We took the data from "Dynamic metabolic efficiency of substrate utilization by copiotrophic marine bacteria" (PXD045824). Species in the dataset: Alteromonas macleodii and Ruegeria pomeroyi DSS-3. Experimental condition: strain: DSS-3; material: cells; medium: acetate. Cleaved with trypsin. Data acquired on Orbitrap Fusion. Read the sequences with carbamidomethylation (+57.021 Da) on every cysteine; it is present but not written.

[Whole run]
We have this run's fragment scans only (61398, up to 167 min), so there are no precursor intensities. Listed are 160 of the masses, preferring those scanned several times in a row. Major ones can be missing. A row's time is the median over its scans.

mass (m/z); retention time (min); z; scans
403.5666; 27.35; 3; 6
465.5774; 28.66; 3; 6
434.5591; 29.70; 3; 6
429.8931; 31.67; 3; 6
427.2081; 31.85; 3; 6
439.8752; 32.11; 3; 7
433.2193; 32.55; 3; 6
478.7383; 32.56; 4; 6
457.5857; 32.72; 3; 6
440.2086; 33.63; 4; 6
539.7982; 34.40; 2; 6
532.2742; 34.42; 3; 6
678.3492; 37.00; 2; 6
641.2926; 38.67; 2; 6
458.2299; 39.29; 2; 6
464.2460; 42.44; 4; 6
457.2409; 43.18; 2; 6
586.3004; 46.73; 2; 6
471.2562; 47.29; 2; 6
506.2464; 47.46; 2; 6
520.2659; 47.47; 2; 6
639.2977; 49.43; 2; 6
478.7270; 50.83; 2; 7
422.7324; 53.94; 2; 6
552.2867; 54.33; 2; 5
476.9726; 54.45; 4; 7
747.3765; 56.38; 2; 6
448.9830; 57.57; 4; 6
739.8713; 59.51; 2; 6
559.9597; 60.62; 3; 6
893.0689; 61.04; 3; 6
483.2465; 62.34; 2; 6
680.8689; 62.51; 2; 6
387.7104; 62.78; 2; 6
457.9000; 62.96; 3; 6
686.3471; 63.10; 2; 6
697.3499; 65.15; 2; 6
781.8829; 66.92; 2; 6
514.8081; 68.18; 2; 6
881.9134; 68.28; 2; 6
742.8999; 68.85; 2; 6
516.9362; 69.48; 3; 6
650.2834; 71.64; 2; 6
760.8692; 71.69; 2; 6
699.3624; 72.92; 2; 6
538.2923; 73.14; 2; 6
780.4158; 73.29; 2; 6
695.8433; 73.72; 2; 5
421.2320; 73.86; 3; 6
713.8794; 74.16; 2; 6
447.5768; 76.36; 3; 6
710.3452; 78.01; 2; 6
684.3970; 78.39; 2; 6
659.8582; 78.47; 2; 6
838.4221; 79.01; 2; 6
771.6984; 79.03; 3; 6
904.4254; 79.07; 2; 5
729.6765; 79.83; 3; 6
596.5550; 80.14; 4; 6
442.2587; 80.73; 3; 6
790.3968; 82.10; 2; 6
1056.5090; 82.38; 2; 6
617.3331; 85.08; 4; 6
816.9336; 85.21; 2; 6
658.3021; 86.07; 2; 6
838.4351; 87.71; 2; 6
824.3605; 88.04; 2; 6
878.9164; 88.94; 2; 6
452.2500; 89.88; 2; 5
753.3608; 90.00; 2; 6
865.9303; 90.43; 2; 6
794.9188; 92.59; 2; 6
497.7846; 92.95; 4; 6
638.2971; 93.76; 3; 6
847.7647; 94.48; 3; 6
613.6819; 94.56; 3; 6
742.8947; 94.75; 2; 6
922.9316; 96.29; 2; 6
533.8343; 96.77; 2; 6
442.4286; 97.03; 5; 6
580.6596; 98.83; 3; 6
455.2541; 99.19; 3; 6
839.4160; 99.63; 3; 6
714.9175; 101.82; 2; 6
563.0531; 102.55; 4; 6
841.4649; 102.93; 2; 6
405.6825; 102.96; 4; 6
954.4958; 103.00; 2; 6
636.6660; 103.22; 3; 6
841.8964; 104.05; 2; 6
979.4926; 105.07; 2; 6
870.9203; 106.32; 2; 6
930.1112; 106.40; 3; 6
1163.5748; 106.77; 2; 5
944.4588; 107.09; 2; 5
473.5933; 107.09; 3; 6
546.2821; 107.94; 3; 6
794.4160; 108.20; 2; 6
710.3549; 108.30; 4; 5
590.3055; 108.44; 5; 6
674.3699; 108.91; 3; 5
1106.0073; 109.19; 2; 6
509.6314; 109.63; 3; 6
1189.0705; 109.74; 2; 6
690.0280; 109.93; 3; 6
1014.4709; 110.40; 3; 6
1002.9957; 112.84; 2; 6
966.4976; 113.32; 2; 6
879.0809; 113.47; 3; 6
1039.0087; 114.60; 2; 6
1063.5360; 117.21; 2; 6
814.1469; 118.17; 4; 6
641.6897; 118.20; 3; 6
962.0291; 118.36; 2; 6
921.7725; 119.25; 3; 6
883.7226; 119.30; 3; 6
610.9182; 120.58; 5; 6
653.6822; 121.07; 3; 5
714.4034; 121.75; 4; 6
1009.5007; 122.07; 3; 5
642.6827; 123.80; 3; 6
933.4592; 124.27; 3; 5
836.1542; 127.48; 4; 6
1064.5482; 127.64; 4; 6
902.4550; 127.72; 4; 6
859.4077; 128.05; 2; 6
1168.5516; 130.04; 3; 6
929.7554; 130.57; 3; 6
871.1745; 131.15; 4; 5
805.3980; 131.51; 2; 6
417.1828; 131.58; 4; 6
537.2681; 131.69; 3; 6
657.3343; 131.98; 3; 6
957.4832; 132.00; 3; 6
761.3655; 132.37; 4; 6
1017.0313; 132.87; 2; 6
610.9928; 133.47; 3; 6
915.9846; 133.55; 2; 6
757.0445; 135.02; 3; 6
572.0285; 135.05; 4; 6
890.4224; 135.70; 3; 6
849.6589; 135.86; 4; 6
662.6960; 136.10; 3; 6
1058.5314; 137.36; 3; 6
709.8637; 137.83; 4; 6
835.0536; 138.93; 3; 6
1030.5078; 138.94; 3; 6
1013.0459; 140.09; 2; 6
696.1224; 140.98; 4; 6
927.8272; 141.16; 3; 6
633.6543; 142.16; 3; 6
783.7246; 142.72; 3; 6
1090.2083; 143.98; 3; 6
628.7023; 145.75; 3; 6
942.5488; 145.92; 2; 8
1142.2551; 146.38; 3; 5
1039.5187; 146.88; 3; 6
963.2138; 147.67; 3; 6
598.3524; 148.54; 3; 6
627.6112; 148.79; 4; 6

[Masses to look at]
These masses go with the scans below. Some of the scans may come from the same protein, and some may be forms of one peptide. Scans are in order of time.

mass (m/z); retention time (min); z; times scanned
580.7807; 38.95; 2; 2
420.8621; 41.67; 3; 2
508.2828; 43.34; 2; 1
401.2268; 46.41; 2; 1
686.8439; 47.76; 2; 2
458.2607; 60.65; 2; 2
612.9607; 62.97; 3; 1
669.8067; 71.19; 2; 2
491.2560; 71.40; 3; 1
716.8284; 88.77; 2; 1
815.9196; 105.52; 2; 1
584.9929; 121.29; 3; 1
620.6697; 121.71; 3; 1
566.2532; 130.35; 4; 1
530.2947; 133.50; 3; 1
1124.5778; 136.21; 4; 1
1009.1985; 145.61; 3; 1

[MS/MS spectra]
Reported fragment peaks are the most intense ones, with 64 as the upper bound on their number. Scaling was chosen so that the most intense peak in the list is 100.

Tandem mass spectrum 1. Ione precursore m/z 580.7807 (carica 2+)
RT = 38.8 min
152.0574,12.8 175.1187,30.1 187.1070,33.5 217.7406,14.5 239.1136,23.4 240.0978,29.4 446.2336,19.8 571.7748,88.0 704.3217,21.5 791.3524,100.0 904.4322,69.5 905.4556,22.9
Ranked matches:
1. QQLSEEEAAR | 99%
Source protein: OmpA domain protein (SPO3171, Q5LNN2)
What each peak is:
152.0574,12.8[unassigned] 175.1187,30.1[y1] 187.1070,33.5[unassigned] 217.7406,14.5[unassigned] 239.1136,23.4[b2-H2O] 240.0978,29.4[b2-NH3] 446.2336,19.8[y4] 571.7748,88.0[p-H2O^2] 704.3217,21.5[y6] 791.3524,100.0[y7] 904.4322,69.5[y8] 905.4556,22.9[unassigned]

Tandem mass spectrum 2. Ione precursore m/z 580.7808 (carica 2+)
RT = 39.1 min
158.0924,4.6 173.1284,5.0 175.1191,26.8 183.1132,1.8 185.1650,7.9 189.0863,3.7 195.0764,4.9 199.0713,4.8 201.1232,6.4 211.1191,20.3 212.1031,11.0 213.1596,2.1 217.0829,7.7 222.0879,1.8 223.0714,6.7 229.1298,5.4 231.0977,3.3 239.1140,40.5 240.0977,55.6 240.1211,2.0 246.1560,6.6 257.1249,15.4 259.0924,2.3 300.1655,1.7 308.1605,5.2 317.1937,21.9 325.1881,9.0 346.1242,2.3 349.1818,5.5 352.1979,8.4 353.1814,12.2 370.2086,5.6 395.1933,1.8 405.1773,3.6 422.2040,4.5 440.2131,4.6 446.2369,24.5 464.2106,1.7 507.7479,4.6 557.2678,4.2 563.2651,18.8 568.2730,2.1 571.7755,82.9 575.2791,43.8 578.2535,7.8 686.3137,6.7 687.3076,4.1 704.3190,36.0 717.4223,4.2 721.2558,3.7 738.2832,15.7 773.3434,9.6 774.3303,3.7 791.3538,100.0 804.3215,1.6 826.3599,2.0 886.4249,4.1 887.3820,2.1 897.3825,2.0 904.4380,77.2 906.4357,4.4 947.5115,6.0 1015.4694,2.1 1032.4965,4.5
The same precursor as scan 1 and at about the same time. Shared peaks include that scan's y1, y4, y6, y7 and y8.
Ranked matches:
1. QQLSEEEAAR | 99%
Source protein: OmpA domain protein (SPO3171, Q5LNN2)
What each peak is:
158.0924,4.6[y1-NH3] 173.1284,5.0[internal LS-CO] 175.1191,26.8[y1] 183.1132,1.8[internal LS-H2O] 185.1650,7.9[unassigned] 189.0863,3.7[internal SE-CO] 195.0764,4.9[unassigned] 199.0713,4.8[internal SE-H2O] 201.1232,6.4[internal LS] 211.1191,20.3[unassigned] 212.1031,11.0[unassigned] 213.1596,2.1[unassigned] 217.0829,7.7[internal SE] 222.0879,1.8[unassigned] 223.0714,6.7[unassigned] 229.1298,5.4[a2] 231.0977,3.3[internal EE-CO] 239.1140,40.5[b2-H2O] 240.0977,55.6[b2-NH3] 240.1211,2.0[unassigned] 246.1560,6.6[y2] 257.1249,15.4[b2] 259.0924,2.3[internal EE] 300.1655,1.7[y3-NH3] 308.1605,5.2[unassigned] 317.1937,21.9[y3] 325.1881,9.0[unassigned] 346.1242,2.3[internal SEE] 349.1818,5.5[unassigned] 352.1979,8.4[b3-H2O] 353.1814,12.2[b3-NH3] 370.2086,5.6[b3] 395.1933,1.8[unassigned] 405.1773,3.6[unassigned] 422.2040,4.5[unassigned] 440.2131,4.6[b4-NH3] 446.2369,24.5[y4] 464.2106,1.7[unassigned] 507.7479,4.6[y9-H2O^2] 557.2678,4.2[y5-H2O] 563.2651,18.8[unassigned] 568.2730,2.1[b5-H2O] 571.7755,82.9[p-H2O^2] 575.2791,43.8[y5] 578.2535,7.8[unassigned] 686.3137,6.7[y6-H2O] 687.3076,4.1[unassigned] 704.3190,36.0[y6] 717.4223,4.2[unassigned] 721.2558,3.7[unassigned] 738.2832,15.7[unassigned] 773.3434,9.6[y7-H2O] 774.3303,3.7[y7-NH3] 791.3538,100.0[y7] 804.3215,1.6[unassigned] 826.3599,2.0[b7-H2O] 886.4249,4.1[y8-H2O] 887.3820,2.1[unassigned] 897.3825,2.0[unassigned] 904.4380,77.2[y8] 906.4357,4.4[unassigned] 947.5115,6.0[unassigned] 1015.4694,2.1[y9-NH3] 1032.4965,4.5[y9]
Looks chimeric with: GETTHYDTVCNDSSR (3+), giving y3 349.1818, y4 464.2106, y5 578.2535, y6 738.2832, b7 804.3215

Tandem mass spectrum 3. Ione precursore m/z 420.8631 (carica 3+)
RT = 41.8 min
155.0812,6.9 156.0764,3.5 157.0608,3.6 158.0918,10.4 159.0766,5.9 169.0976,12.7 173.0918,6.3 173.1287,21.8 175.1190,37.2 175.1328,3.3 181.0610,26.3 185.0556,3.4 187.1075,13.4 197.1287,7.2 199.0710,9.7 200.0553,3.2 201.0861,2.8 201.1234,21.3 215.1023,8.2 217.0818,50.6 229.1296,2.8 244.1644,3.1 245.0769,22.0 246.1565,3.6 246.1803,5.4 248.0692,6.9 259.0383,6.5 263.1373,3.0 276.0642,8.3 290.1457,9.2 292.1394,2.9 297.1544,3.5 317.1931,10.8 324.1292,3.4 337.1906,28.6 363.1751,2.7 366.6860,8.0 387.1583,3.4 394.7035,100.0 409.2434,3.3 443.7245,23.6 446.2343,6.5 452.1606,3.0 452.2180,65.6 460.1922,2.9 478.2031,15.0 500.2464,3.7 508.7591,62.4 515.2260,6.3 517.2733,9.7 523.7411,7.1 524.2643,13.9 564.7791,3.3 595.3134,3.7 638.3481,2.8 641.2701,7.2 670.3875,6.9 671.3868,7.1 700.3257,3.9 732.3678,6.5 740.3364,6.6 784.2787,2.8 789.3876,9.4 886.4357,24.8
Ranked matches:
1. DEIDDRAEAAR | 99%
Source protein: OmpA domain protein (SPO3171, Q5LNN2)
What each peak is:
155.0812,6.9[unassigned] 156.0764,3.5[unassigned] 157.0608,3.6[unassigned] 158.0918,10.4[y1-NH3] 159.0766,5.9[unassigned] 169.0976,12.7[unassigned] 173.0918,6.3[internal AE-CO] 173.1287,21.8[unassigned] 175.1190,37.2[y1] 175.1328,3.3[unassigned] 181.0610,26.3[unassigned] 185.0556,3.4[unassigned] 187.1075,13.4[unassigned] 197.1287,7.2[unassigned] 199.0710,9.7[unassigned] 200.0553,3.2[unassigned] 201.0861,2.8[internal AE] 201.1234,21.3[unassigned] 215.1023,8.2[unassigned] 217.0818,50.6[a2] 229.1296,2.8[y2-NH3] 244.1644,3.1[unassigned] 245.0769,22.0[b2] 246.1565,3.6[y2] 246.1803,5.4[unassigned] 248.0692,6.9[unassigned] 259.0383,6.5[unassigned] 263.1373,3.0[unassigned] 276.0642,8.3[unassigned] 290.1457,9.2[unassigned] 292.1394,2.9[unassigned] 297.1544,3.5[unassigned] 317.1931,10.8[y3] 324.1292,3.4[unassigned] 337.1906,28.6[y6^2] 363.1751,2.7[unassigned] 366.6860,8.0[unassigned] 387.1583,3.4[unassigned] 394.7035,100.0[y7^2] 409.2434,3.3[unassigned] 443.7245,23.6[unassigned] 446.2343,6.5[y4] 452.1606,3.0[unassigned] 452.2180,65.6[y8^2] 460.1922,2.9[unassigned] 478.2031,15.0[unassigned] 500.2464,3.7[y5-NH3] 508.7591,62.4[y9^2] 515.2260,6.3[unassigned] 517.2733,9.7[y5] 523.7411,7.1[unassigned] 524.2643,13.9[unassigned] 564.7791,3.3[unassigned] 595.3134,3.7[unassigned] 638.3481,2.8[unassigned] 641.2701,7.2[unassigned] 670.3875,6.9[unassigned] 671.3868,7.1[unassigned] 700.3257,3.9[unassigned] 732.3678,6.5[unassigned] 740.3364,6.6[unassigned] 784.2787,2.8[unassigned] 789.3876,9.4[unassigned] 886.4357,24.8[unassigned]

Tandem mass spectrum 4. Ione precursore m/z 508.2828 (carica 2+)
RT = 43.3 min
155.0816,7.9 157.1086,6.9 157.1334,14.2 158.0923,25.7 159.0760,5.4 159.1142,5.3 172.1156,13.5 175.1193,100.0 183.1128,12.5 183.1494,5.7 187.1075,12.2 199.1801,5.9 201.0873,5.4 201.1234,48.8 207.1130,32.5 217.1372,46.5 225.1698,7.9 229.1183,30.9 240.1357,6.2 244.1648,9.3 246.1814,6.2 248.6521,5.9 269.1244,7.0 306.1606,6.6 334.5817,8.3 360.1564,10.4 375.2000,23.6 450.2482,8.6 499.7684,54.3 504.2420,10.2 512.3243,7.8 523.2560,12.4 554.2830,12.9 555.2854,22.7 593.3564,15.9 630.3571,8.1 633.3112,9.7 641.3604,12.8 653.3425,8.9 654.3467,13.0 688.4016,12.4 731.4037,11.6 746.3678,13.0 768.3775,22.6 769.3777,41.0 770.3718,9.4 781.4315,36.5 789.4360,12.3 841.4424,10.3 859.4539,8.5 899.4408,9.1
Ranked matches:
1. RLLEEAER | 90%
Source protein: OmpA domain protein (SPO3171, Q5LNN2)
What each peak is:
155.0816,7.9[unassigned] 157.1086,6.9[y1-H2O] 157.1334,14.2[unassigned] 158.0923,25.7[y1-NH3] 159.0760,5.4[unassigned] 159.1142,5.3[unassigned] 172.1156,13.5[unassigned] 175.1193,100.0[y1] 183.1128,12.5[unassigned] 183.1494,5.7[unassigned] 187.1075,12.2[unassigned] 199.1801,5.9[unassigned] 201.0873,5.4[unassigned] 201.1234,48.8[unassigned] 207.1130,32.5[unassigned] 217.1372,46.5[unassigned] 225.1698,7.9[unassigned] 229.1183,30.9[unassigned] 240.1357,6.2[unassigned] 244.1648,9.3[unassigned] 246.1814,6.2[unassigned] 248.6521,5.9[unassigned] 269.1244,7.0[unassigned] 306.1606,6.6[unassigned] 334.5817,8.3[unassigned] 360.1564,10.4[unassigned] 375.2000,23.6[y3] 450.2482,8.6[unassigned] 499.7684,54.3[p-NH3^2] 504.2420,10.2[y4] 512.3243,7.8[b4] 523.2560,12.4[unassigned] 554.2830,12.9[unassigned] 555.2854,22.7[unassigned] 593.3564,15.9[unassigned] 630.3571,8.1[unassigned] 633.3112,9.7[unassigned] 641.3604,12.8[b5] 653.3425,8.9[unassigned] 654.3467,13.0[unassigned] 688.4016,12.4[unassigned] 731.4037,11.6[unassigned] 746.3678,13.0[y6] 768.3775,22.6[unassigned] 769.3777,41.0[unassigned] 770.3718,9.4[unassigned] 781.4315,36.5[unassigned] 789.4360,12.3[unassigned] 841.4424,10.3[b7] 859.4539,8.5[y7] 899.4408,9.1[unassigned]

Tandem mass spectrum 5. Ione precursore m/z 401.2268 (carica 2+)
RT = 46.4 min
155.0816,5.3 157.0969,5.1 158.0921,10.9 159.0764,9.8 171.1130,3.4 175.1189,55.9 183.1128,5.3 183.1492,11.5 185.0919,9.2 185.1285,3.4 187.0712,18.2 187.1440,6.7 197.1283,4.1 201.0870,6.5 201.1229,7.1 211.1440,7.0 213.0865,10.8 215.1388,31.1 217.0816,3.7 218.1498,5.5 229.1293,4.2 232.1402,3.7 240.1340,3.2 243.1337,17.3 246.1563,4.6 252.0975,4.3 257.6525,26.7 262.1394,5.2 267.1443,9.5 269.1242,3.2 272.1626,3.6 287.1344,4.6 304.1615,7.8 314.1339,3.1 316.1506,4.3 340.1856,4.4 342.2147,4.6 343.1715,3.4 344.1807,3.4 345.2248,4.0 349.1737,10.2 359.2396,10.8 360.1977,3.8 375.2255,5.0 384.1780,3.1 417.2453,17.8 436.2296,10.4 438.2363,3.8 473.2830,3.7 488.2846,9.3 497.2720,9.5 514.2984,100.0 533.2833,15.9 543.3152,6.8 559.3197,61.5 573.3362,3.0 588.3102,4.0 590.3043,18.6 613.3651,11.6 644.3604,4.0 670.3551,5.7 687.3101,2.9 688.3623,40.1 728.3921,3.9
Ranked matches:
1. LEAELAR | 75%
2. IEAELAR | 20%
Mass alone cannot separate the I and L versions.
Source protein: OmpA domain protein (SPO3171, Q5LNN2)
What each peak is, assuming the first:
155.0816,5.3[unassigned] 157.0969,5.1[unassigned] 158.0921,10.9[y1-NH3] 159.0764,9.8[unassigned] 171.1130,3.4[unassigned] 175.1189,55.9[y1] 183.1128,5.3[unassigned] 183.1492,11.5[unassigned] 185.0919,9.2[unassigned] 185.1285,3.4[unassigned] 187.0712,18.2[unassigned] 187.1440,6.7[unassigned] 197.1283,4.1[unassigned] 201.0870,6.5[unassigned] 201.1229,7.1[unassigned] 211.1440,7.0[unassigned] 213.0865,10.8[unassigned] 215.1388,31.1[a2] 217.0816,3.7[unassigned] 218.1498,5.5[unassigned] 229.1293,4.2[y2-NH3] 232.1402,3.7[unassigned] 240.1340,3.2[unassigned] 243.1337,17.3[b2] 246.1563,4.6[y2] 252.0975,4.3[unassigned] 257.6525,26.7[unassigned] 262.1394,5.2[unassigned] 267.1443,9.5[unassigned] 269.1242,3.2[unassigned] 272.1626,3.6[unassigned] 287.1344,4.6[unassigned] 304.1615,7.8[unassigned] 314.1339,3.1[unassigned] 316.1506,4.3[unassigned] 340.1856,4.4[unassigned] 342.2147,4.6[y3-NH3] 343.1715,3.4[unassigned] 344.1807,3.4[unassigned] 345.2248,4.0[unassigned] 349.1737,10.2[unassigned] 359.2396,10.8[y3] 360.1977,3.8[unassigned] 375.2255,5.0[unassigned] 384.1780,3.1[unassigned] 417.2453,17.8[unassigned] 436.2296,10.4[unassigned] 438.2363,3.8[unassigned] 473.2830,3.7[unassigned] 488.2846,9.3[y4] 497.2720,9.5[unassigned] 514.2984,100.0[unassigned] 533.2833,15.9[unassigned] 543.3152,6.8[unassigned] 559.3197,61.5[y5] 573.3362,3.0[unassigned] 588.3102,4.0[unassigned] 590.3043,18.6[unassigned] 613.3651,11.6[unassigned] 644.3604,4.0[unassigned] 670.3551,5.7[y6-H2O] 687.3101,2.9[unassigned] 688.3623,40.1[y6] 728.3921,3.9[unassigned]
Looks chimeric with: ADVPLER (2+), giving b2 187.0712, y2 304.1615, y3 417.2453, y4 514.2984, y5 613.3651, y6 728.3921

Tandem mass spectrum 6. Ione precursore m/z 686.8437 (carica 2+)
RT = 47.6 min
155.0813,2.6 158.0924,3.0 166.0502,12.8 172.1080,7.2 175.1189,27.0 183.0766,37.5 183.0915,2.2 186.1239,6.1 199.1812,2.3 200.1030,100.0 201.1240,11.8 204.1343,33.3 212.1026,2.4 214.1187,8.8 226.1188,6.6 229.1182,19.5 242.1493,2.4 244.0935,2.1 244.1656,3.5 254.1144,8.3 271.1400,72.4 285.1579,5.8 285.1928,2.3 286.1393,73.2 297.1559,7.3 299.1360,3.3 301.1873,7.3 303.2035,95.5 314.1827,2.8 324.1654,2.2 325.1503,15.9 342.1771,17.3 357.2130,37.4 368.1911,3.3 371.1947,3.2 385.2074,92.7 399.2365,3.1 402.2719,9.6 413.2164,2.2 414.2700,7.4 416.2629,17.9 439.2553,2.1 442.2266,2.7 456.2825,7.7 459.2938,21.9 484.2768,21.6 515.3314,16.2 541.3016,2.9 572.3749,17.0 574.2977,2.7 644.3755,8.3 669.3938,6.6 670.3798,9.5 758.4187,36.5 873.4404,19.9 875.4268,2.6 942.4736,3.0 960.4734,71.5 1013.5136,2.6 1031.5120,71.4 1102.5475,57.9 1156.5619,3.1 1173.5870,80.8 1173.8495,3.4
Ranked matches:
1. AQAAASDNEVLQR | 99%
Source protein: OmpA domain protein (SPO3171, Q5LNN2)
What each peak is:
155.0813,2.6[unassigned] 158.0924,3.0[y1-NH3] 166.0502,12.8[unassigned] 172.1080,7.2[a2] 175.1189,27.0[y1] 183.0766,37.5[b2-NH3] 183.0915,2.2[unassigned] 186.1239,6.1[unassigned] 199.1812,2.3[unassigned] 200.1030,100.0[b2] 201.1240,11.8[internal EV-CO] 204.1343,33.3[unassigned] 212.1026,2.4[unassigned] 214.1187,8.8[internal AAA] 226.1188,6.6[unassigned] 229.1182,19.5[internal EV] 242.1493,2.4[internal LQ] 244.0935,2.1[internal NE] 244.1656,3.5[unassigned] 254.1144,8.3[b3-NH3] 271.1400,72.4[b3] 285.1579,5.8[unassigned] 285.1928,2.3[unassigned] 286.1393,73.2[unassigned] 297.1559,7.3[unassigned] 299.1360,3.3[unassigned] 301.1873,7.3[unassigned] 303.2035,95.5[unassigned] 314.1827,2.8[a4] 324.1654,2.2[b4-H2O] 325.1503,15.9[b4-NH3] 342.1771,17.3[b4] 357.2130,37.4[unassigned] 368.1911,3.3[unassigned] 371.1947,3.2[y6-NH3^2] 385.2074,92.7[unassigned] 399.2365,3.1[y3-NH3] 402.2719,9.6[unassigned] 413.2164,2.2[b5] 414.2700,7.4[unassigned] 416.2629,17.9[y3] 439.2553,2.1[unassigned] 442.2266,2.7[unassigned] 456.2825,7.7[unassigned] 459.2938,21.9[unassigned] 484.2768,21.6[unassigned] 515.3314,16.2[y4] 541.3016,2.9[unassigned] 572.3749,17.0[unassigned] 574.2977,2.7[unassigned] 644.3755,8.3[y5] 669.3938,6.6[unassigned] 670.3798,9.5[unassigned] 758.4187,36.5[y6] 873.4404,19.9[y7] 875.4268,2.6[unassigned] 942.4736,3.0[unassigned] 960.4734,71.5[y8] 1013.5136,2.6[unassigned] 1031.5120,71.4[y9] 1102.5475,57.9[y10] 1156.5619,3.1[y11-NH3] 1173.5870,80.8[y11] 1173.8495,3.4[unassigned]

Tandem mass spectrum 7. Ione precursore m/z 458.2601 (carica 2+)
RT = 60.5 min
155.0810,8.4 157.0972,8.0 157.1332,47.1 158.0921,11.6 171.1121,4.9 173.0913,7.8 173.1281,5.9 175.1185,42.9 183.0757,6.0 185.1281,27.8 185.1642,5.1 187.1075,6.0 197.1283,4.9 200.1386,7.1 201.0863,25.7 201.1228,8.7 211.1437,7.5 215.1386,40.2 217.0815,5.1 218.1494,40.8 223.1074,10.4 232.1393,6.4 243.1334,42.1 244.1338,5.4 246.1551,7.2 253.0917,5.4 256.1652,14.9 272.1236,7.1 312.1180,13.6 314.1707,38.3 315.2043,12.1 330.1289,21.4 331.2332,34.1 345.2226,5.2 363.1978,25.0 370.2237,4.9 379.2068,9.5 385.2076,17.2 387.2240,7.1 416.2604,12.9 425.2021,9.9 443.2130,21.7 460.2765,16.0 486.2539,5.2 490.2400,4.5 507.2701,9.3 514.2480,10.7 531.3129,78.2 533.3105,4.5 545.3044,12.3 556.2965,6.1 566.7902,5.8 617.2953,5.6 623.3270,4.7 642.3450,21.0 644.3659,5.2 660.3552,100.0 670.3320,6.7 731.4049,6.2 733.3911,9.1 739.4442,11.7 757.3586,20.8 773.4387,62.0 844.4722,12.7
Ranked matches:
1. AALEAELAK | 99%
Source protein: OmpA domain protein (SPO3171, Q5LNN2)
What each peak is:
155.0810,8.4[unassigned] 157.0972,8.0[unassigned] 157.1332,47.1[unassigned] 158.0921,11.6[unassigned] 171.1121,4.9[unassigned] 173.0913,7.8[unassigned] 173.1281,5.9[unassigned] 175.1185,42.9[unassigned] 183.0757,6.0[unassigned] 185.1281,27.8[unassigned] 185.1642,5.1[unassigned] 187.1075,6.0[unassigned] 197.1283,4.9[unassigned] 200.1386,7.1[y2-H2O] 201.0863,25.7[unassigned] 201.1228,8.7[y2-NH3] 211.1437,7.5[unassigned] 215.1386,40.2[unassigned] 217.0815,5.1[unassigned] 218.1494,40.8[y2] 223.1074,10.4[unassigned] 232.1393,6.4[unassigned] 243.1334,42.1[unassigned] 244.1338,5.4[unassigned] 246.1551,7.2[unassigned] 253.0917,5.4[unassigned] 256.1652,14.9[b3] 272.1236,7.1[unassigned] 312.1180,13.6[internal EAE-H2O] 314.1707,38.3[internal ALE] 315.2043,12.1[unassigned] 330.1289,21.4[internal EAE] 331.2332,34.1[y3] 345.2226,5.2[unassigned] 363.1978,25.0[unassigned] 370.2237,4.9[unassigned] 379.2068,9.5[unassigned] 385.2076,17.2[b4] 387.2240,7.1[y7^2] 416.2604,12.9[unassigned] 425.2021,9.9[unassigned] 443.2130,21.7[internal LEAE] 460.2765,16.0[y4] 486.2539,5.2[unassigned] 490.2400,4.5[unassigned] 507.2701,9.3[unassigned] 514.2480,10.7[unassigned] 531.3129,78.2[y5] 533.3105,4.5[unassigned] 545.3044,12.3[unassigned] 556.2965,6.1[unassigned] 566.7902,5.8[unassigned] 617.2953,5.6[unassigned] 623.3270,4.7[unassigned] 642.3450,21.0[y6-H2O] 644.3659,5.2[unassigned] 660.3552,100.0[y6] 670.3320,6.7[unassigned] 731.4049,6.2[unassigned] 733.3911,9.1[unassigned] 739.4442,11.7[unassigned] 757.3586,20.8[unassigned] 773.4387,62.0[y7] 844.4722,12.7[y8]

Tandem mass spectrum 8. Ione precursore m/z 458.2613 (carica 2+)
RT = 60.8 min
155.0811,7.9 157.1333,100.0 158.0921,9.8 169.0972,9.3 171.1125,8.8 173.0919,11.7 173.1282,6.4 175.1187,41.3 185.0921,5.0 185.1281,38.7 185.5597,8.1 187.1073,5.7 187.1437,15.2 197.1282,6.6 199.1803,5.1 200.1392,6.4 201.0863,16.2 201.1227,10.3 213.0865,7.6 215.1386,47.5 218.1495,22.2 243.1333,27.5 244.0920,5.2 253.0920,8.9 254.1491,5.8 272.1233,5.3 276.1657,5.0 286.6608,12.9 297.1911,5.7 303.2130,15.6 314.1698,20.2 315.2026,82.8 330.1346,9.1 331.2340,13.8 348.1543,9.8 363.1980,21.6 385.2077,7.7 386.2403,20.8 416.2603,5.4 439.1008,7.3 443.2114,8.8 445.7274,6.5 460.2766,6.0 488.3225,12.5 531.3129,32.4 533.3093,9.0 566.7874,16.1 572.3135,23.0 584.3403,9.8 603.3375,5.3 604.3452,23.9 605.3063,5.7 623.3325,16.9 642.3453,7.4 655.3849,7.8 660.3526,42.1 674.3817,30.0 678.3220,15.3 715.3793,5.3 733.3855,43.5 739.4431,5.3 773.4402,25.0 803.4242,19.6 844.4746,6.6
Same precursor as scan 7 and at about the same time. Recurring here: scan 7's b4, y2, y3, y4, y5, y6, y7 and y8.
Ranked matches:
1. AALEAELAK | 99%
Source protein: OmpA domain protein (SPO3171, Q5LNN2)
What each peak is:
155.0811,7.9[unassigned] 157.1333,100.0[unassigned] 158.0921,9.8[unassigned] 169.0972,9.3[unassigned] 171.1125,8.8[unassigned] 173.0919,11.7[unassigned] 173.1282,6.4[unassigned] 175.1187,41.3[unassigned] 185.0921,5.0[unassigned] 185.1281,38.7[unassigned] 185.5597,8.1[unassigned] 187.1073,5.7[unassigned] 187.1437,15.2[unassigned] 197.1282,6.6[unassigned] 199.1803,5.1[unassigned] 200.1392,6.4[y2-H2O] 201.0863,16.2[unassigned] 201.1227,10.3[y2-NH3] 213.0865,7.6[unassigned] 215.1386,47.5[unassigned] 218.1495,22.2[y2] 243.1333,27.5[unassigned] 244.0920,5.2[unassigned] 253.0920,8.9[unassigned] 254.1491,5.8[unassigned] 272.1233,5.3[unassigned] 276.1657,5.0[unassigned] 286.6608,12.9[unassigned] 297.1911,5.7[unassigned] 303.2130,15.6[unassigned] 314.1698,20.2[unassigned] 315.2026,82.8[unassigned] 330.1346,9.1[unassigned] 331.2340,13.8[y3] 348.1543,9.8[unassigned] 363.1980,21.6[unassigned] 385.2077,7.7[b4] 386.2403,20.8[unassigned] 416.2603,5.4[unassigned] 439.1008,7.3[unassigned] 443.2114,8.8[unassigned] 445.7274,6.5[unassigned] 460.2766,6.0[y4] 488.3225,12.5[unassigned] 531.3129,32.4[y5] 533.3093,9.0[unassigned] 566.7874,16.1[unassigned] 572.3135,23.0[unassigned] 584.3403,9.8[unassigned] 603.3375,5.3[unassigned] 604.3452,23.9[unassigned] 605.3063,5.7[unassigned] 623.3325,16.9[unassigned] 642.3453,7.4[y6-H2O] 655.3849,7.8[unassigned] 660.3526,42.1[y6] 674.3817,30.0[unassigned] 678.3220,15.3[unassigned] 715.3793,5.3[unassigned] 733.3855,43.5[unassigned] 739.4431,5.3[unassigned] 773.4402,25.0[y7] 803.4242,19.6[unassigned] 844.4746,6.6[y8]

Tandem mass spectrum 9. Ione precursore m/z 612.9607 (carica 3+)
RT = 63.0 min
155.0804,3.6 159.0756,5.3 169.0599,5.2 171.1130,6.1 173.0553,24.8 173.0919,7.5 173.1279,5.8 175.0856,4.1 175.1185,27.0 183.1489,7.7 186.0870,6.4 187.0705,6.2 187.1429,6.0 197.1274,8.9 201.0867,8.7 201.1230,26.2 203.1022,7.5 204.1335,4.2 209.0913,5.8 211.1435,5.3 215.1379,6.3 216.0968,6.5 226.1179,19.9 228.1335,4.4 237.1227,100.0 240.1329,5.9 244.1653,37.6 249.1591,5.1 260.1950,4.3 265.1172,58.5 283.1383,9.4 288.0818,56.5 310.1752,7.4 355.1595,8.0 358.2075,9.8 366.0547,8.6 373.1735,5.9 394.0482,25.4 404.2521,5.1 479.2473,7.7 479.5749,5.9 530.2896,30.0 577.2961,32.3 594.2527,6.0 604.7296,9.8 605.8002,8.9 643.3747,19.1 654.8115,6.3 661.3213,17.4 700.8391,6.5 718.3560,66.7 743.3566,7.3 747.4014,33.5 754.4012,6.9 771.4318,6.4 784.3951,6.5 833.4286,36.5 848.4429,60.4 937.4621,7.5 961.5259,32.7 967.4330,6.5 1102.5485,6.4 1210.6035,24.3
Ranked matches:
1. GDDIPQGMEEHRLPGGK picked at isotope +1 | 85%
2. other | 15%
Source protein: Transcriptional regulator, AraC family (SPO3615, Q5LME8)
What each peak is:
155.0804,3.6[unassigned] 159.0756,5.3[unassigned] 169.0599,5.2[unassigned] 171.1130,6.1[unassigned] 173.0553,24.8[b2] 173.0919,7.5[unassigned] 173.1279,5.8[unassigned] 175.0856,4.1[unassigned] 175.1185,27.0[unassigned] 183.1489,7.7[unassigned] 186.0870,6.4[unassigned] 187.0705,6.2[unassigned] 187.1429,6.0[unassigned] 197.1274,8.9[unassigned] 201.0867,8.7[unassigned] 201.1230,26.2[unassigned] 203.1022,7.5[unassigned] 204.1335,4.2[y2] 209.0913,5.8[unassigned] 211.1435,5.3[unassigned] 215.1379,6.3[unassigned] 216.0968,6.5[unassigned] 226.1179,19.9[unassigned] 228.1335,4.4[unassigned] 237.1227,100.0[unassigned] 240.1329,5.9[unassigned] 244.1653,37.6[unassigned] 249.1591,5.1[unassigned] 260.1950,4.3[unassigned] 265.1172,58.5[unassigned] 283.1383,9.4[internal PQG] 288.0818,56.5[b3] 310.1752,7.4[unassigned] 355.1595,8.0[unassigned] 358.2075,9.8[y4] 366.0547,8.6[unassigned] 373.1735,5.9[unassigned] 394.0482,25.4[unassigned] 404.2521,5.1[unassigned] 479.2473,7.7[unassigned] 479.5749,5.9[unassigned] 530.2896,30.0[unassigned] 577.2961,32.3[y10^2] 594.2527,6.0[unassigned] 604.7296,9.8[unassigned] 605.8002,8.9[y11^2] 643.3747,19.1[unassigned] 654.8115,6.3[unassigned] 661.3213,17.4[y12-NH3^2] 700.8391,6.5[unassigned] 718.3560,66.7[y13^2] 743.3566,7.3[unassigned] 747.4014,33.5[unassigned] 754.4012,6.9[unassigned] 771.4318,6.4[unassigned] 784.3951,6.5[unassigned] 833.4286,36.5[unassigned] 848.4429,60.4[unassigned] 937.4621,7.5[unassigned] 961.5259,32.7[unassigned] 967.4330,6.5[unassigned] 1102.5485,6.4[unassigned] 1210.6035,24.3[y11]

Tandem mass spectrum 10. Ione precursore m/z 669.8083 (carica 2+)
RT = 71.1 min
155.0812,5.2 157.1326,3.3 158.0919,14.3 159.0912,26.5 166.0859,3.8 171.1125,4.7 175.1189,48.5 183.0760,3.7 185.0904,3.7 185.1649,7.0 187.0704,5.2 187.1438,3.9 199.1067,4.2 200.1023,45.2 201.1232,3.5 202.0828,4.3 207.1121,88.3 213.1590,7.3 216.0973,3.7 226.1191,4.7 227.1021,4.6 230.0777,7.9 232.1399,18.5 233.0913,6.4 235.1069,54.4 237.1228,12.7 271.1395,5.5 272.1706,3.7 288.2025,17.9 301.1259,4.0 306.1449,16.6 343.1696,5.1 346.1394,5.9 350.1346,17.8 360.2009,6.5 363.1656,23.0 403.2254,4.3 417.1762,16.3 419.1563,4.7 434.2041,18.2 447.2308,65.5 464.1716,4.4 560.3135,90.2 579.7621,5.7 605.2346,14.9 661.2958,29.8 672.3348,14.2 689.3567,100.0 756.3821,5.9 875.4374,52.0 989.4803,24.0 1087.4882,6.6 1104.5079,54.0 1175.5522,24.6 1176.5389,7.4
Ranked matches:
1. YADNWELSQGR | 99%
Source protein: OmpA domain protein (SPO3171, Q5LNN2)
What each peak is:
155.0812,5.2[unassigned] 157.1326,3.3[unassigned] 158.0919,14.3[y1-NH3] 159.0912,26.5[immonium W] 166.0859,3.8[unassigned] 171.1125,4.7[unassigned] 175.1189,48.5[y1] 183.0760,3.7[unassigned] 185.0904,3.7[unassigned] 185.1649,7.0[unassigned] 187.0704,5.2[internal AD] 187.1438,3.9[unassigned] 199.1067,4.2[unassigned] 200.1023,45.2[unassigned] 201.1232,3.5[internal LS] 202.0828,4.3[internal DN-CO] 207.1121,88.3[a2] 213.1590,7.3[unassigned] 216.0973,3.7[internal SQ] 226.1191,4.7[unassigned] 227.1021,4.6[unassigned] 230.0777,7.9[internal DN] 232.1399,18.5[y2] 233.0913,6.4[unassigned] 235.1069,54.4[b2] 237.1228,12.7[unassigned] 271.1395,5.5[unassigned] 272.1706,3.7[unassigned] 288.2025,17.9[unassigned] 301.1259,4.0[unassigned] 306.1449,16.6[unassigned] 343.1696,5.1[y3-NH3] 346.1394,5.9[unassigned] 350.1346,17.8[b3] 360.2009,6.5[y3] 363.1656,23.0[unassigned] 403.2254,4.3[unassigned] 417.1762,16.3[unassigned] 419.1563,4.7[unassigned] 434.2041,18.2[unassigned] 447.2308,65.5[y4] 464.1716,4.4[unassigned] 560.3135,90.2[y5] 579.7621,5.7[y10-NH3^2] 605.2346,14.9[unassigned] 661.2958,29.8[p-NH3^2] 672.3348,14.2[y6-NH3] 689.3567,100.0[y6] 756.3821,5.9[unassigned] 875.4374,52.0[y7] 989.4803,24.0[y8] 1087.4882,6.6[y9-NH3] 1104.5079,54.0[y9] 1175.5522,24.6[y10] 1176.5389,7.4[unassigned]

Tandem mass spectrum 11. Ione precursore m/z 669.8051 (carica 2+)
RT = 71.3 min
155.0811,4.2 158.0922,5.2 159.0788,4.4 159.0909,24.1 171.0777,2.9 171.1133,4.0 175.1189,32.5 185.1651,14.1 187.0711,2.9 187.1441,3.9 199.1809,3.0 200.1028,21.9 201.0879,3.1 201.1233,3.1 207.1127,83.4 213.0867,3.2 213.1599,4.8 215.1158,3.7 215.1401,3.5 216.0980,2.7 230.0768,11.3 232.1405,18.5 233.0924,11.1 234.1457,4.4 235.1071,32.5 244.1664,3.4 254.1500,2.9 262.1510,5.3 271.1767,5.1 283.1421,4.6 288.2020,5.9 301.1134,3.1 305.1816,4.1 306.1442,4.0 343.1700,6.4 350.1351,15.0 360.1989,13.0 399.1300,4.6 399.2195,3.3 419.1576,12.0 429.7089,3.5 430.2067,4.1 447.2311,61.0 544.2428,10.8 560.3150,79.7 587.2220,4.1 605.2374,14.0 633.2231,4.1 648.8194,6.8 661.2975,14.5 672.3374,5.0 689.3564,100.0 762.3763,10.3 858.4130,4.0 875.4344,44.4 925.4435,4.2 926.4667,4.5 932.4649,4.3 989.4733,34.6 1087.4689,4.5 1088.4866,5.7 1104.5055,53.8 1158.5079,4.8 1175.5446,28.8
The same precursor as scan 10 and at about the same time. Shared peaks include scan 10's y3, y4, y5, y6, y7, y8, y9 and y10.
Ranked matches:
1. YADNWELSQGR | 99%
Source protein: OmpA domain protein (SPO3171, Q5LNN2)
What each peak is:
155.0811,4.2[unassigned] 158.0922,5.2[y1-NH3] 159.0788,4.4[unassigned] 159.0909,24.1[immonium W] 171.0777,2.9[unassigned] 171.1133,4.0[unassigned] 175.1189,32.5[y1] 185.1651,14.1[unassigned] 187.0711,2.9[internal AD] 187.1441,3.9[unassigned] 199.1809,3.0[unassigned] 200.1028,21.9[unassigned] 201.0879,3.1[unassigned] 201.1233,3.1[internal LS] 207.1127,83.4[a2] 213.0867,3.2[unassigned] 213.1599,4.8[unassigned] 215.1158,3.7[y2-NH3] 215.1401,3.5[unassigned] 216.0980,2.7[internal SQ] 230.0768,11.3[internal DN] 232.1405,18.5[y2] 233.0924,11.1[unassigned] 234.1457,4.4[unassigned] 235.1071,32.5[b2] 244.1664,3.4[unassigned] 254.1500,2.9[unassigned] 262.1510,5.3[unassigned] 271.1767,5.1[unassigned] 283.1421,4.6[unassigned] 288.2020,5.9[unassigned] 301.1134,3.1[internal ADN] 305.1816,4.1[unassigned] 306.1442,4.0[unassigned] 343.1700,6.4[y3-NH3] 350.1351,15.0[b3] 360.1989,13.0[y3] 399.1300,4.6[unassigned] 399.2195,3.3[unassigned] 419.1576,12.0[unassigned] 429.7089,3.5[y7-NH3^2] 430.2067,4.1[y4-NH3] 447.2311,61.0[y4] 544.2428,10.8[y9-NH3^2] 560.3150,79.7[y5] 587.2220,4.1[unassigned] 605.2374,14.0[unassigned] 633.2231,4.1[unassigned] 648.8194,6.8[unassigned] 661.2975,14.5[p-NH3^2] 672.3374,5.0[y6-NH3] 689.3564,100.0[y6] 762.3763,10.3[unassigned] 858.4130,4.0[y7-NH3] 875.4344,44.4[y7] 925.4435,4.2[unassigned] 926.4667,4.5[unassigned] 932.4649,4.3[unassigned] 989.4733,34.6[y8] 1087.4689,4.5[unassigned] 1088.4866,5.7[unassigned] 1104.5055,53.8[y9] 1158.5079,4.8[y10-NH3] 1175.5446,28.8[y10]

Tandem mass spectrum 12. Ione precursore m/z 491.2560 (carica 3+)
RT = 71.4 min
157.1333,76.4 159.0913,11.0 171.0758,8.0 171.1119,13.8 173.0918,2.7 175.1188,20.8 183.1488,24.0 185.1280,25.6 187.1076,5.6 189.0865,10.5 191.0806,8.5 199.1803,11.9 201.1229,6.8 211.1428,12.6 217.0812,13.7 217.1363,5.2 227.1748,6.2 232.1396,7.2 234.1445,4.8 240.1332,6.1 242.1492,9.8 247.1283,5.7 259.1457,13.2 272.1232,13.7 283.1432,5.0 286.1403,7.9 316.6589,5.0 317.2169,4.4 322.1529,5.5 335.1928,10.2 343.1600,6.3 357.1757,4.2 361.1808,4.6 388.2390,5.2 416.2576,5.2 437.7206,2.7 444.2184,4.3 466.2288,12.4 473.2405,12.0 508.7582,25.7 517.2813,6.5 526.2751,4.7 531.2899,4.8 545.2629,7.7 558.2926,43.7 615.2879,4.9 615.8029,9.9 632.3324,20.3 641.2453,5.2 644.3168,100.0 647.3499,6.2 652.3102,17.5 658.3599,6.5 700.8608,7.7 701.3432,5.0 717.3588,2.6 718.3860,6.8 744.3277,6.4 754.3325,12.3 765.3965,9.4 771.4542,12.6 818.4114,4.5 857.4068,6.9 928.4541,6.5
Ranked matches:
1. ALGDVAALEDERGR | 99%
Source protein: OmpA domain protein (SPO3171, Q5LNN2)
What each peak is:
157.1333,76.4[a2] 159.0913,11.0[unassigned] 171.0758,8.0[unassigned] 171.1119,13.8[internal LG] 173.0918,2.7[unassigned] 175.1188,20.8[y1] 183.1488,24.0[unassigned] 185.1280,25.6[b2] 187.1076,5.6[unassigned] 189.0865,10.5[unassigned] 191.0806,8.5[unassigned] 199.1803,11.9[unassigned] 201.1229,6.8[unassigned] 211.1428,12.6[unassigned] 217.0812,13.7[unassigned] 217.1363,5.2[unassigned] 227.1748,6.2[unassigned] 232.1396,7.2[y2] 234.1445,4.8[unassigned] 240.1332,6.1[unassigned] 242.1492,9.8[b3] 247.1283,5.7[unassigned] 259.1457,13.2[y4^2] 272.1232,13.7[internal GDV] 283.1432,5.0[unassigned] 286.1403,7.9[internal LGD] 316.6589,5.0[y5^2] 317.2169,4.4[unassigned] 322.1529,5.5[unassigned] 335.1928,10.2[unassigned] 343.1600,6.3[internal GDVA] 357.1757,4.2[b4] 361.1808,4.6[unassigned] 388.2390,5.2[y3] 416.2576,5.2[unassigned] 437.7206,2.7[y7^2] 444.2184,4.3[unassigned] 466.2288,12.4[unassigned] 473.2405,12.0[y8^2] 508.7582,25.7[y9^2] 517.2813,6.5[y4] 526.2751,4.7[unassigned] 531.2899,4.8[unassigned] 545.2629,7.7[unassigned] 558.2926,43.7[y10^2] 615.2879,4.9[y5-NH3] 615.8029,9.9[y11^2] 632.3324,20.3[unassigned] 641.2453,5.2[unassigned] 644.3168,100.0[y12^2] 647.3499,6.2[unassigned] 652.3102,17.5[unassigned] 658.3599,6.5[unassigned] 700.8608,7.7[y13^2] 701.3432,5.0[unassigned] 717.3588,2.6[unassigned] 718.3860,6.8[unassigned] 744.3277,6.4[y6-NH3] 754.3325,12.3[unassigned] 765.3965,9.4[unassigned] 771.4542,12.6[unassigned] 818.4114,4.5[unassigned] 857.4068,6.9[y7-NH3] 928.4541,6.5[y8-NH3]

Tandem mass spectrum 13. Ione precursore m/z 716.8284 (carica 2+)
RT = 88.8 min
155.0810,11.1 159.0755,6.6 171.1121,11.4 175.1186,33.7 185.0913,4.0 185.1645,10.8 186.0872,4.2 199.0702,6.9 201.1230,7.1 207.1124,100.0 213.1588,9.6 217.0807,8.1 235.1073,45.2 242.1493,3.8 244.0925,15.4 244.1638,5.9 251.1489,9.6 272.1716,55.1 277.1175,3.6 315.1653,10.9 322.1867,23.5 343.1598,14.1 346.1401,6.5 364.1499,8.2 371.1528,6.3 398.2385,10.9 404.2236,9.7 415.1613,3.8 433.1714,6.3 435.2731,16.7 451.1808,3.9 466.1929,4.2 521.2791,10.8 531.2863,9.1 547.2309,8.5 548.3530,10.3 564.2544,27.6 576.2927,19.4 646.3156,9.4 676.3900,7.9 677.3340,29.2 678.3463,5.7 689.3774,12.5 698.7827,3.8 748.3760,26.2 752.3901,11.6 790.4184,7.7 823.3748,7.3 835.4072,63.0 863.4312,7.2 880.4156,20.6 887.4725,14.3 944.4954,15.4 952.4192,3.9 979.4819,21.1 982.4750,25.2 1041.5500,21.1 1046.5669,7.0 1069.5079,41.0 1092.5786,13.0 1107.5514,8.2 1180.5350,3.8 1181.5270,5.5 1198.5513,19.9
Ranked matches:
1. SFESFSALCQTR | 99%
Source protein: Transcriptional regulator, AraC family (SPO3615, Q5LME8)
What each peak is:
155.0810,11.1[unassigned] 159.0755,6.6[internal SA] 171.1121,11.4[unassigned] 175.1186,33.7[y1] 185.0913,4.0[unassigned] 185.1645,10.8[unassigned] 186.0872,4.2[unassigned] 199.0702,6.9[internal ES-H2O] 201.1230,7.1[unassigned] 207.1124,100.0[a2] 213.1588,9.6[unassigned] 217.0807,8.1[internal ES] 235.1073,45.2[b2] 242.1493,3.8[unassigned] 244.0925,15.4[unassigned] 244.1638,5.9[unassigned] 251.1489,9.6[unassigned] 272.1716,55.1[unassigned] 277.1175,3.6[internal FE] 315.1653,10.9[unassigned] 322.1867,23.5[unassigned] 343.1598,14.1[unassigned] 346.1401,6.5[b3-H2O] 364.1499,8.2[b3] 371.1528,6.3[unassigned] 398.2385,10.9[unassigned] 404.2236,9.7[y3] 415.1613,3.8[unassigned] 433.1714,6.3[b4-H2O] 435.2731,16.7[unassigned] 451.1808,3.9[b4] 466.1929,4.2[unassigned] 521.2791,10.8[unassigned] 531.2863,9.1[unassigned] 547.2309,8.5[y4-NH3] 548.3530,10.3[unassigned] 564.2544,27.6[y4] 576.2927,19.4[unassigned] 646.3156,9.4[unassigned] 676.3900,7.9[unassigned] 677.3340,29.2[y5] 678.3463,5.7[unassigned] 689.3774,12.5[unassigned] 698.7827,3.8[unassigned] 748.3760,26.2[y6] 752.3901,11.6[unassigned] 790.4184,7.7[unassigned] 823.3748,7.3[unassigned] 835.4072,63.0[y7] 863.4312,7.2[unassigned] 880.4156,20.6[unassigned] 887.4725,14.3[unassigned] 944.4954,15.4[unassigned] 952.4192,3.9[unassigned] 979.4819,21.1[unassigned] 982.4750,25.2[y8] 1041.5500,21.1[unassigned] 1046.5669,7.0[unassigned] 1069.5079,41.0[y9] 1092.5786,13.0[unassigned] 1107.5514,8.2[unassigned] 1180.5350,3.8[y10-H2O] 1181.5270,5.5[y10-NH3] 1198.5513,19.9[y10]
Looks chimeric with: IAHLIQGTGTDPGPTLAQMAR (3+), giving b3 322.1867, b4 435.2731, b5 548.3530, y5 576.2927, y6 689.3774, y7 790.4184, y8 887.4725, y9 944.4954, y10 1041.5500

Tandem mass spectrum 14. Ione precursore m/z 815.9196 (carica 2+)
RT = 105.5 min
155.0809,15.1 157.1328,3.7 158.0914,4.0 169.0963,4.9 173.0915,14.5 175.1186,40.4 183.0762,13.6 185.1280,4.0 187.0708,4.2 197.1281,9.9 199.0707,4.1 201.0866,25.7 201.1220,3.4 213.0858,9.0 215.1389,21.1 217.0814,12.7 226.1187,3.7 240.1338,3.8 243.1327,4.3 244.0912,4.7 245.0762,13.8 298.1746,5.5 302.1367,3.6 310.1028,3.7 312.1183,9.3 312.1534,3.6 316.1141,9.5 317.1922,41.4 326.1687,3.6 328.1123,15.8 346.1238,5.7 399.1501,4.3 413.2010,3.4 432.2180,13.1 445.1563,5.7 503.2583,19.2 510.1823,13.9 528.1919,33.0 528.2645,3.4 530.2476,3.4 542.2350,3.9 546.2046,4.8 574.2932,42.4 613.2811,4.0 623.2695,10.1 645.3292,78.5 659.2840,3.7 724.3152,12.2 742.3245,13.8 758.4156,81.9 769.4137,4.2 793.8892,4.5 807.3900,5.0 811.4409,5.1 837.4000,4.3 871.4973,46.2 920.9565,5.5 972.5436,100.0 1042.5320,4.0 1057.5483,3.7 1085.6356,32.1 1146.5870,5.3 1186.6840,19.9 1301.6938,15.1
Ranked matches:
1. EAEDTLTLLAAADAAR | 99%
Source protein: OmpA domain protein (SPO3171, Q5LNN2)
What each peak is:
155.0809,15.1[unassigned] 157.1328,3.7[internal LA-CO] 158.0914,4.0[y1-NH3] 169.0963,4.9[unassigned] 173.0915,14.5[a2] 175.1186,40.4[y1] 183.0762,13.6[b2-H2O] 185.1280,4.0[internal LA] 187.0708,4.2[internal AD] 197.1281,9.9[internal TL-H2O] 199.0707,4.1[internal DT-H2O] 201.0866,25.7[b2] 201.1220,3.4[unassigned] 213.0858,9.0[unassigned] 215.1389,21.1[internal TL] 217.0814,12.7[internal DT] 226.1187,3.7[unassigned] 240.1338,3.8[unassigned] 243.1327,4.3[unassigned] 244.0912,4.7[unassigned] 245.0762,13.8[internal ED] 298.1746,5.5[unassigned] 302.1367,3.6[a3] 310.1028,3.7[unassigned] 312.1183,9.3[b3-H2O] 312.1534,3.6[unassigned] 316.1141,9.5[internal AED] 317.1922,41.4[y3] 326.1687,3.6[unassigned] 328.1123,15.8[internal EDT-H2O] 346.1238,5.7[internal EDT] 399.1501,4.3[unassigned] 413.2010,3.4[unassigned] 432.2180,13.1[y4] 445.1563,5.7[b4] 503.2583,19.2[y5] 510.1823,13.9[unassigned] 528.1919,33.0[b5-H2O] 528.2645,3.4[unassigned] 530.2476,3.4[unassigned] 542.2350,3.9[unassigned] 546.2046,4.8[b5] 574.2932,42.4[y6] 613.2811,4.0[unassigned] 623.2695,10.1[unassigned] 645.3292,78.5[y7] 659.2840,3.7[b6] 724.3152,12.2[unassigned] 742.3245,13.8[b7-H2O] 758.4156,81.9[y8] 769.4137,4.2[unassigned] 793.8892,4.5[unassigned] 807.3900,5.0[unassigned] 811.4409,5.1[unassigned] 837.4000,4.3[unassigned] 871.4973,46.2[y9] 920.9565,5.5[unassigned] 972.5436,100.0[y10] 1042.5320,4.0[unassigned] 1057.5483,3.7[b10] 1085.6356,32.1[y11] 1146.5870,5.3[unassigned] 1186.6840,19.9[y12] 1301.6938,15.1[y13]

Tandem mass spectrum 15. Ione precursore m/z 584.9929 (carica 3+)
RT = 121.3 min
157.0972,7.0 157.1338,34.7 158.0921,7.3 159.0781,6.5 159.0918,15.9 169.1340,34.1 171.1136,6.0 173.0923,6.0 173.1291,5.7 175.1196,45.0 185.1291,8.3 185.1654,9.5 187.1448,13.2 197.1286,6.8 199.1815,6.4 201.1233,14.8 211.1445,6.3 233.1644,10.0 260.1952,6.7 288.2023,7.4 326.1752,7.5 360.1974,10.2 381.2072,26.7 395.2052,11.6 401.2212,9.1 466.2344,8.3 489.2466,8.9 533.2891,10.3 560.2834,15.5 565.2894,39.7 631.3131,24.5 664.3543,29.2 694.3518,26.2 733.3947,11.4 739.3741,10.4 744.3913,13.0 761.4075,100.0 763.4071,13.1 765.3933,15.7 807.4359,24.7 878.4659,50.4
Ranked matches: not identified
Part of the spectrum fits: ISGHIADLAIPVGFWR (3+), giving y1 175.1196, b2 201.1233, b4 395.2052, y4 565.2894, y5 664.3543, b7 694.3518, y6 761.4075, b8 807.4359

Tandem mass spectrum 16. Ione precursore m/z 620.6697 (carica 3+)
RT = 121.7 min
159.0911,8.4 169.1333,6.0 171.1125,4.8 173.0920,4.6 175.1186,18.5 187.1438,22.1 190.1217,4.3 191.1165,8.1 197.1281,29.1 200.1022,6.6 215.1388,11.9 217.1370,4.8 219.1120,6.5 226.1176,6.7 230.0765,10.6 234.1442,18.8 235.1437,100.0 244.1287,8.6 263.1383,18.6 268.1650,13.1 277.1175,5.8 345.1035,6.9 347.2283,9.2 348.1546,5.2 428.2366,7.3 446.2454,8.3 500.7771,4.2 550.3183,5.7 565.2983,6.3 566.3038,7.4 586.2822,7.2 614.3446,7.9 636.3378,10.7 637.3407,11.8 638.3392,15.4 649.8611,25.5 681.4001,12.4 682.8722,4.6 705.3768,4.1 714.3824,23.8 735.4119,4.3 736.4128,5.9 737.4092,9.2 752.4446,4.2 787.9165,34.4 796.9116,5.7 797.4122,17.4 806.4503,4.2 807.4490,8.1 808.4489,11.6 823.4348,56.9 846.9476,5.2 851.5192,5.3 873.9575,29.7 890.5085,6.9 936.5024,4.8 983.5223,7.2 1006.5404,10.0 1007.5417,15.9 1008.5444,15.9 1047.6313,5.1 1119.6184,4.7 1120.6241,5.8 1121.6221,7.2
Ranked matches:
1. ITAFEAQVAALLADRDR | 99%
Source protein: OmpA domain protein (SPO3171, Q5LNN2)
What each peak is:
159.0911,8.4[unassigned] 169.1333,6.0[unassigned] 171.1125,4.8[unassigned] 173.0920,4.6[unassigned] 175.1186,18.5[y1] 187.1438,22.1[a2] 190.1217,4.3[unassigned] 191.1165,8.1[unassigned] 197.1281,29.1[b2-H2O] 200.1022,6.6[unassigned] 215.1388,11.9[b2] 217.1370,4.8[unassigned] 219.1120,6.5[unassigned] 226.1176,6.7[unassigned] 230.0765,10.6[unassigned] 234.1442,18.8[unassigned] 235.1437,100.0[unassigned] 244.1287,8.6[unassigned] 263.1383,18.6[unassigned] 268.1650,13.1[b3-H2O] 277.1175,5.8[unassigned] 345.1035,6.9[unassigned] 347.2283,9.2[unassigned] 348.1546,5.2[internal AFE] 428.2366,7.3[y3-H2O] 446.2454,8.3[y3] 500.7771,4.2[y9^2] 550.3183,5.7[y10^2] 565.2983,6.3[unassigned] 566.3038,7.4[unassigned] 586.2822,7.2[unassigned] 614.3446,7.9[y11^2] 636.3378,10.7[unassigned] 637.3407,11.8[unassigned] 638.3392,15.4[unassigned] 649.8611,25.5[y12^2] 681.4001,12.4[unassigned] 682.8722,4.6[unassigned] 705.3768,4.1[y13-H2O^2] 714.3824,23.8[y13^2] 735.4119,4.3[unassigned] 736.4128,5.9[unassigned] 737.4092,9.2[unassigned] 752.4446,4.2[unassigned] 787.9165,34.4[y14^2] 796.9116,5.7[unassigned] 797.4122,17.4[unassigned] 806.4503,4.2[unassigned] 807.4490,8.1[unassigned] 808.4489,11.6[unassigned] 823.4348,56.9[y15^2] 846.9476,5.2[unassigned] 851.5192,5.3[unassigned] 873.9575,29.7[y16^2] 890.5085,6.9[unassigned] 936.5024,4.8[unassigned] 983.5223,7.2[y9-NH3] 1006.5404,10.0[unassigned] 1007.5417,15.9[unassigned] 1008.5444,15.9[unassigned] 1047.6313,5.1[unassigned] 1119.6184,4.7[unassigned] 1120.6241,5.8[unassigned] 1121.6221,7.2[unassigned]

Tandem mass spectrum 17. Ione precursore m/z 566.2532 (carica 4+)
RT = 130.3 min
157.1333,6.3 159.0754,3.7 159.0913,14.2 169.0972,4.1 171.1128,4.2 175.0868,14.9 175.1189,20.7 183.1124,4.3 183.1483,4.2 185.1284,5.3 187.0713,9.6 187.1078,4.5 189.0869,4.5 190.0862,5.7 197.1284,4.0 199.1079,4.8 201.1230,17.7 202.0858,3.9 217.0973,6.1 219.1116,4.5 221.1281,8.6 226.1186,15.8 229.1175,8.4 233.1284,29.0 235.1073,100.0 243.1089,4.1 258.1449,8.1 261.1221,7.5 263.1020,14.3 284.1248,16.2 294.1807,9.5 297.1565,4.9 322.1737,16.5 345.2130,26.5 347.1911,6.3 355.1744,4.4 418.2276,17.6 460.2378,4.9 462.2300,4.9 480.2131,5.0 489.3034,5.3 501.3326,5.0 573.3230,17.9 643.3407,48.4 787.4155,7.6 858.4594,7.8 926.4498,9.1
Ranked matches: no confident match

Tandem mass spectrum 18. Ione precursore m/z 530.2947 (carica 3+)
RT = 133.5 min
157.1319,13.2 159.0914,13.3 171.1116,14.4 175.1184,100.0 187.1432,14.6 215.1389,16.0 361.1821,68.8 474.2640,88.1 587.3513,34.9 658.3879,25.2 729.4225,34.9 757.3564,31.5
Ranked matches:
1. ITAFEAQVAALLADR | 99%
Source protein: OmpA domain protein (SPO3171, Q5LNN2)
What each peak is:
157.1319,13.2[unassigned] 159.0914,13.3[unassigned] 171.1116,14.4[internal VA] 175.1184,100.0[y1] 187.1432,14.6[a2] 215.1389,16.0[b2] 361.1821,68.8[y3] 474.2640,88.1[y4] 587.3513,34.9[y5] 658.3879,25.2[y6] 729.4225,34.9[y7] 757.3564,31.5[unassigned]

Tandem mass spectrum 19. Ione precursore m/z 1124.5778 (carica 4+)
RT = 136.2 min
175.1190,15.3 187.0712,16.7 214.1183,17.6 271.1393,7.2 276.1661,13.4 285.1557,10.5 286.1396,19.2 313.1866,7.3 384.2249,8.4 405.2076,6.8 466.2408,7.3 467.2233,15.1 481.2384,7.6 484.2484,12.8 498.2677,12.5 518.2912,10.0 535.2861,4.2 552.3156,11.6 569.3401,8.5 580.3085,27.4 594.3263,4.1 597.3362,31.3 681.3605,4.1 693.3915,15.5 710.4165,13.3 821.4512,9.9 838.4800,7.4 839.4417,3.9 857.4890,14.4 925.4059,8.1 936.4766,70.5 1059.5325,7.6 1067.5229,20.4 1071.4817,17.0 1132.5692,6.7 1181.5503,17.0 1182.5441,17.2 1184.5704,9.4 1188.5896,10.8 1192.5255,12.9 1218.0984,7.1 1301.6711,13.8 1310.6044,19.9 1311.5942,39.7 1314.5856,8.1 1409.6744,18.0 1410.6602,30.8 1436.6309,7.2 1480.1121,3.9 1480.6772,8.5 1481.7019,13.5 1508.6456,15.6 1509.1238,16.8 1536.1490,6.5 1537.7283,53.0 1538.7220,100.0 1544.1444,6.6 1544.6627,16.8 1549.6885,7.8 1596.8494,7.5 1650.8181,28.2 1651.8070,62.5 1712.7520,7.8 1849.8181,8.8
Ranked matches: unassigned
Part of the spectrum fits: VNVGNIIGAVENMPGTYLETR (2+), giving y1 175.1190, b2 214.1183, y2 276.1661, b3 313.1866, y3 405.2076, b5 484.2484, y4 518.2912, b6 597.3362, y5 681.3605, b7 710.4165, b9 838.4800, y8 936.4766, y9 1067.5229, y11 1310.6044, y12 1409.6744, y14 1537.7283, y15 1650.8181

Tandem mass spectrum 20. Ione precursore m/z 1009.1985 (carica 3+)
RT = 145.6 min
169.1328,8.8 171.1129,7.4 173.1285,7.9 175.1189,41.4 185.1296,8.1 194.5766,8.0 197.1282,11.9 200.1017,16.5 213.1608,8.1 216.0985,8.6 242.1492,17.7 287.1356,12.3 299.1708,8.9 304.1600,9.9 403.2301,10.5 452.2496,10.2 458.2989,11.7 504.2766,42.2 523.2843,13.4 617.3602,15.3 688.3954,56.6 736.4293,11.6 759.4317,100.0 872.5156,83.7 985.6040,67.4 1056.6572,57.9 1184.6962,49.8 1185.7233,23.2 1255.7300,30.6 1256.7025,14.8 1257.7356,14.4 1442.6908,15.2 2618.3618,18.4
Ranked matches:
1. LGALNATLNDTQDDLSQAQALIAALTVER | 99%
Source protein: OmpA domain protein (SPO3171, Q5LNN2)
What each peak is:
169.1328,8.8[unassigned] 171.1129,7.4[b2] 173.1285,7.9[unassigned] 175.1189,41.4[y1] 185.1296,8.1[internal AL] 194.5766,8.0[unassigned] 197.1282,11.9[unassigned] 200.1017,16.5[internal QA] 213.1608,8.1[unassigned] 216.0985,8.6[internal SQ] 242.1492,17.7[b3] 287.1356,12.3[y2-NH3] 299.1708,8.9[internal ALN] 304.1600,9.9[y2] 403.2301,10.5[y3] 452.2496,10.2[b5-NH3] 458.2989,11.7[unassigned] 504.2766,42.2[y4] 523.2843,13.4[b6-NH3] 617.3602,15.3[y5] 688.3954,56.6[y6] 736.4293,11.6[b8-H2O] 759.4317,100.0[y7] 872.5156,83.7[y8] 985.6040,67.4[y9] 1056.6572,57.9[unassigned] 1184.6962,49.8[y11] 1185.7233,23.2[unassigned] 1255.7300,30.6[y12] 1256.7025,14.8[unassigned] 1257.7356,14.4[unassigned] 1442.6908,15.2[b14] 2618.3618,18.4[unassigned]

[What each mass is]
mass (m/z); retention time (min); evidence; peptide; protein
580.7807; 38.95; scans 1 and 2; QQLSEEEAAR; OmpA domain protein (Q5LNN2)
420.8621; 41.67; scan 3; DEIDDRAEAAR; OmpA domain protein (Q5LNN2)
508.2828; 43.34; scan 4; RLLEEAER; OmpA domain protein (Q5LNN2)
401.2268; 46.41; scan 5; LEAELAR (I or L uncertain); OmpA domain protein (Q5LNN2)
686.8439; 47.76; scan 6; AQAAASDNEVLQR; OmpA domain protein (Q5LNN2)
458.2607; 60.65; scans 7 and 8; AALEAELAK; OmpA domain protein (Q5LNN2)
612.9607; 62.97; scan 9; GDDIPQGMEEHRLPGGK picked at isotope +1; Transcriptional regulator, AraC family (Q5LME8)
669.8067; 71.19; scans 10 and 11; YADNWELSQGR; OmpA domain protein (Q5LNN2)
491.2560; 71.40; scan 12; ALGDVAALEDERGR; OmpA domain protein (Q5LNN2)
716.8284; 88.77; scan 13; SFESFSALCQTR; Transcriptional regulator, AraC family (Q5LME8)
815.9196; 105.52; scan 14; EAEDTLTLLAAADAAR; OmpA domain protein (Q5LNN2)
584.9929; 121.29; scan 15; unlabelled; -
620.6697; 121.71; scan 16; ITAFEAQVAALLADRDR; OmpA domain protein (Q5LNN2)
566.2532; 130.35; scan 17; unlabelled; -
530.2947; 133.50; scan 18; ITAFEAQVAALLADR; OmpA domain protein (Q5LNN2)
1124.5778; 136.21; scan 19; unlabelled; -
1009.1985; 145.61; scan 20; LGALNATLNDTQDDLSQAQALIAALTVER; OmpA domain protein (Q5LNN2)

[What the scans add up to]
- Scans 1, 2, 3, 4, 5, 6, 7, 8, 10, 11, 12, 14, 16, 18 and 20: 12 peptides of OmpA domain protein (SPO3171, Q5LNN2). These scans cover residues 83-111, 125-155, 172-182, 214-223, 257-272, 390-398, 428-434, 470-482, 590-597 and 704-714 of its 766 residues.
- Scans 9 and 13: 2 peptides of Transcriptional regulator, AraC family (SPO3615, Q5LME8). These scans cover residues 152-163 and 198-214 of its 276 residues.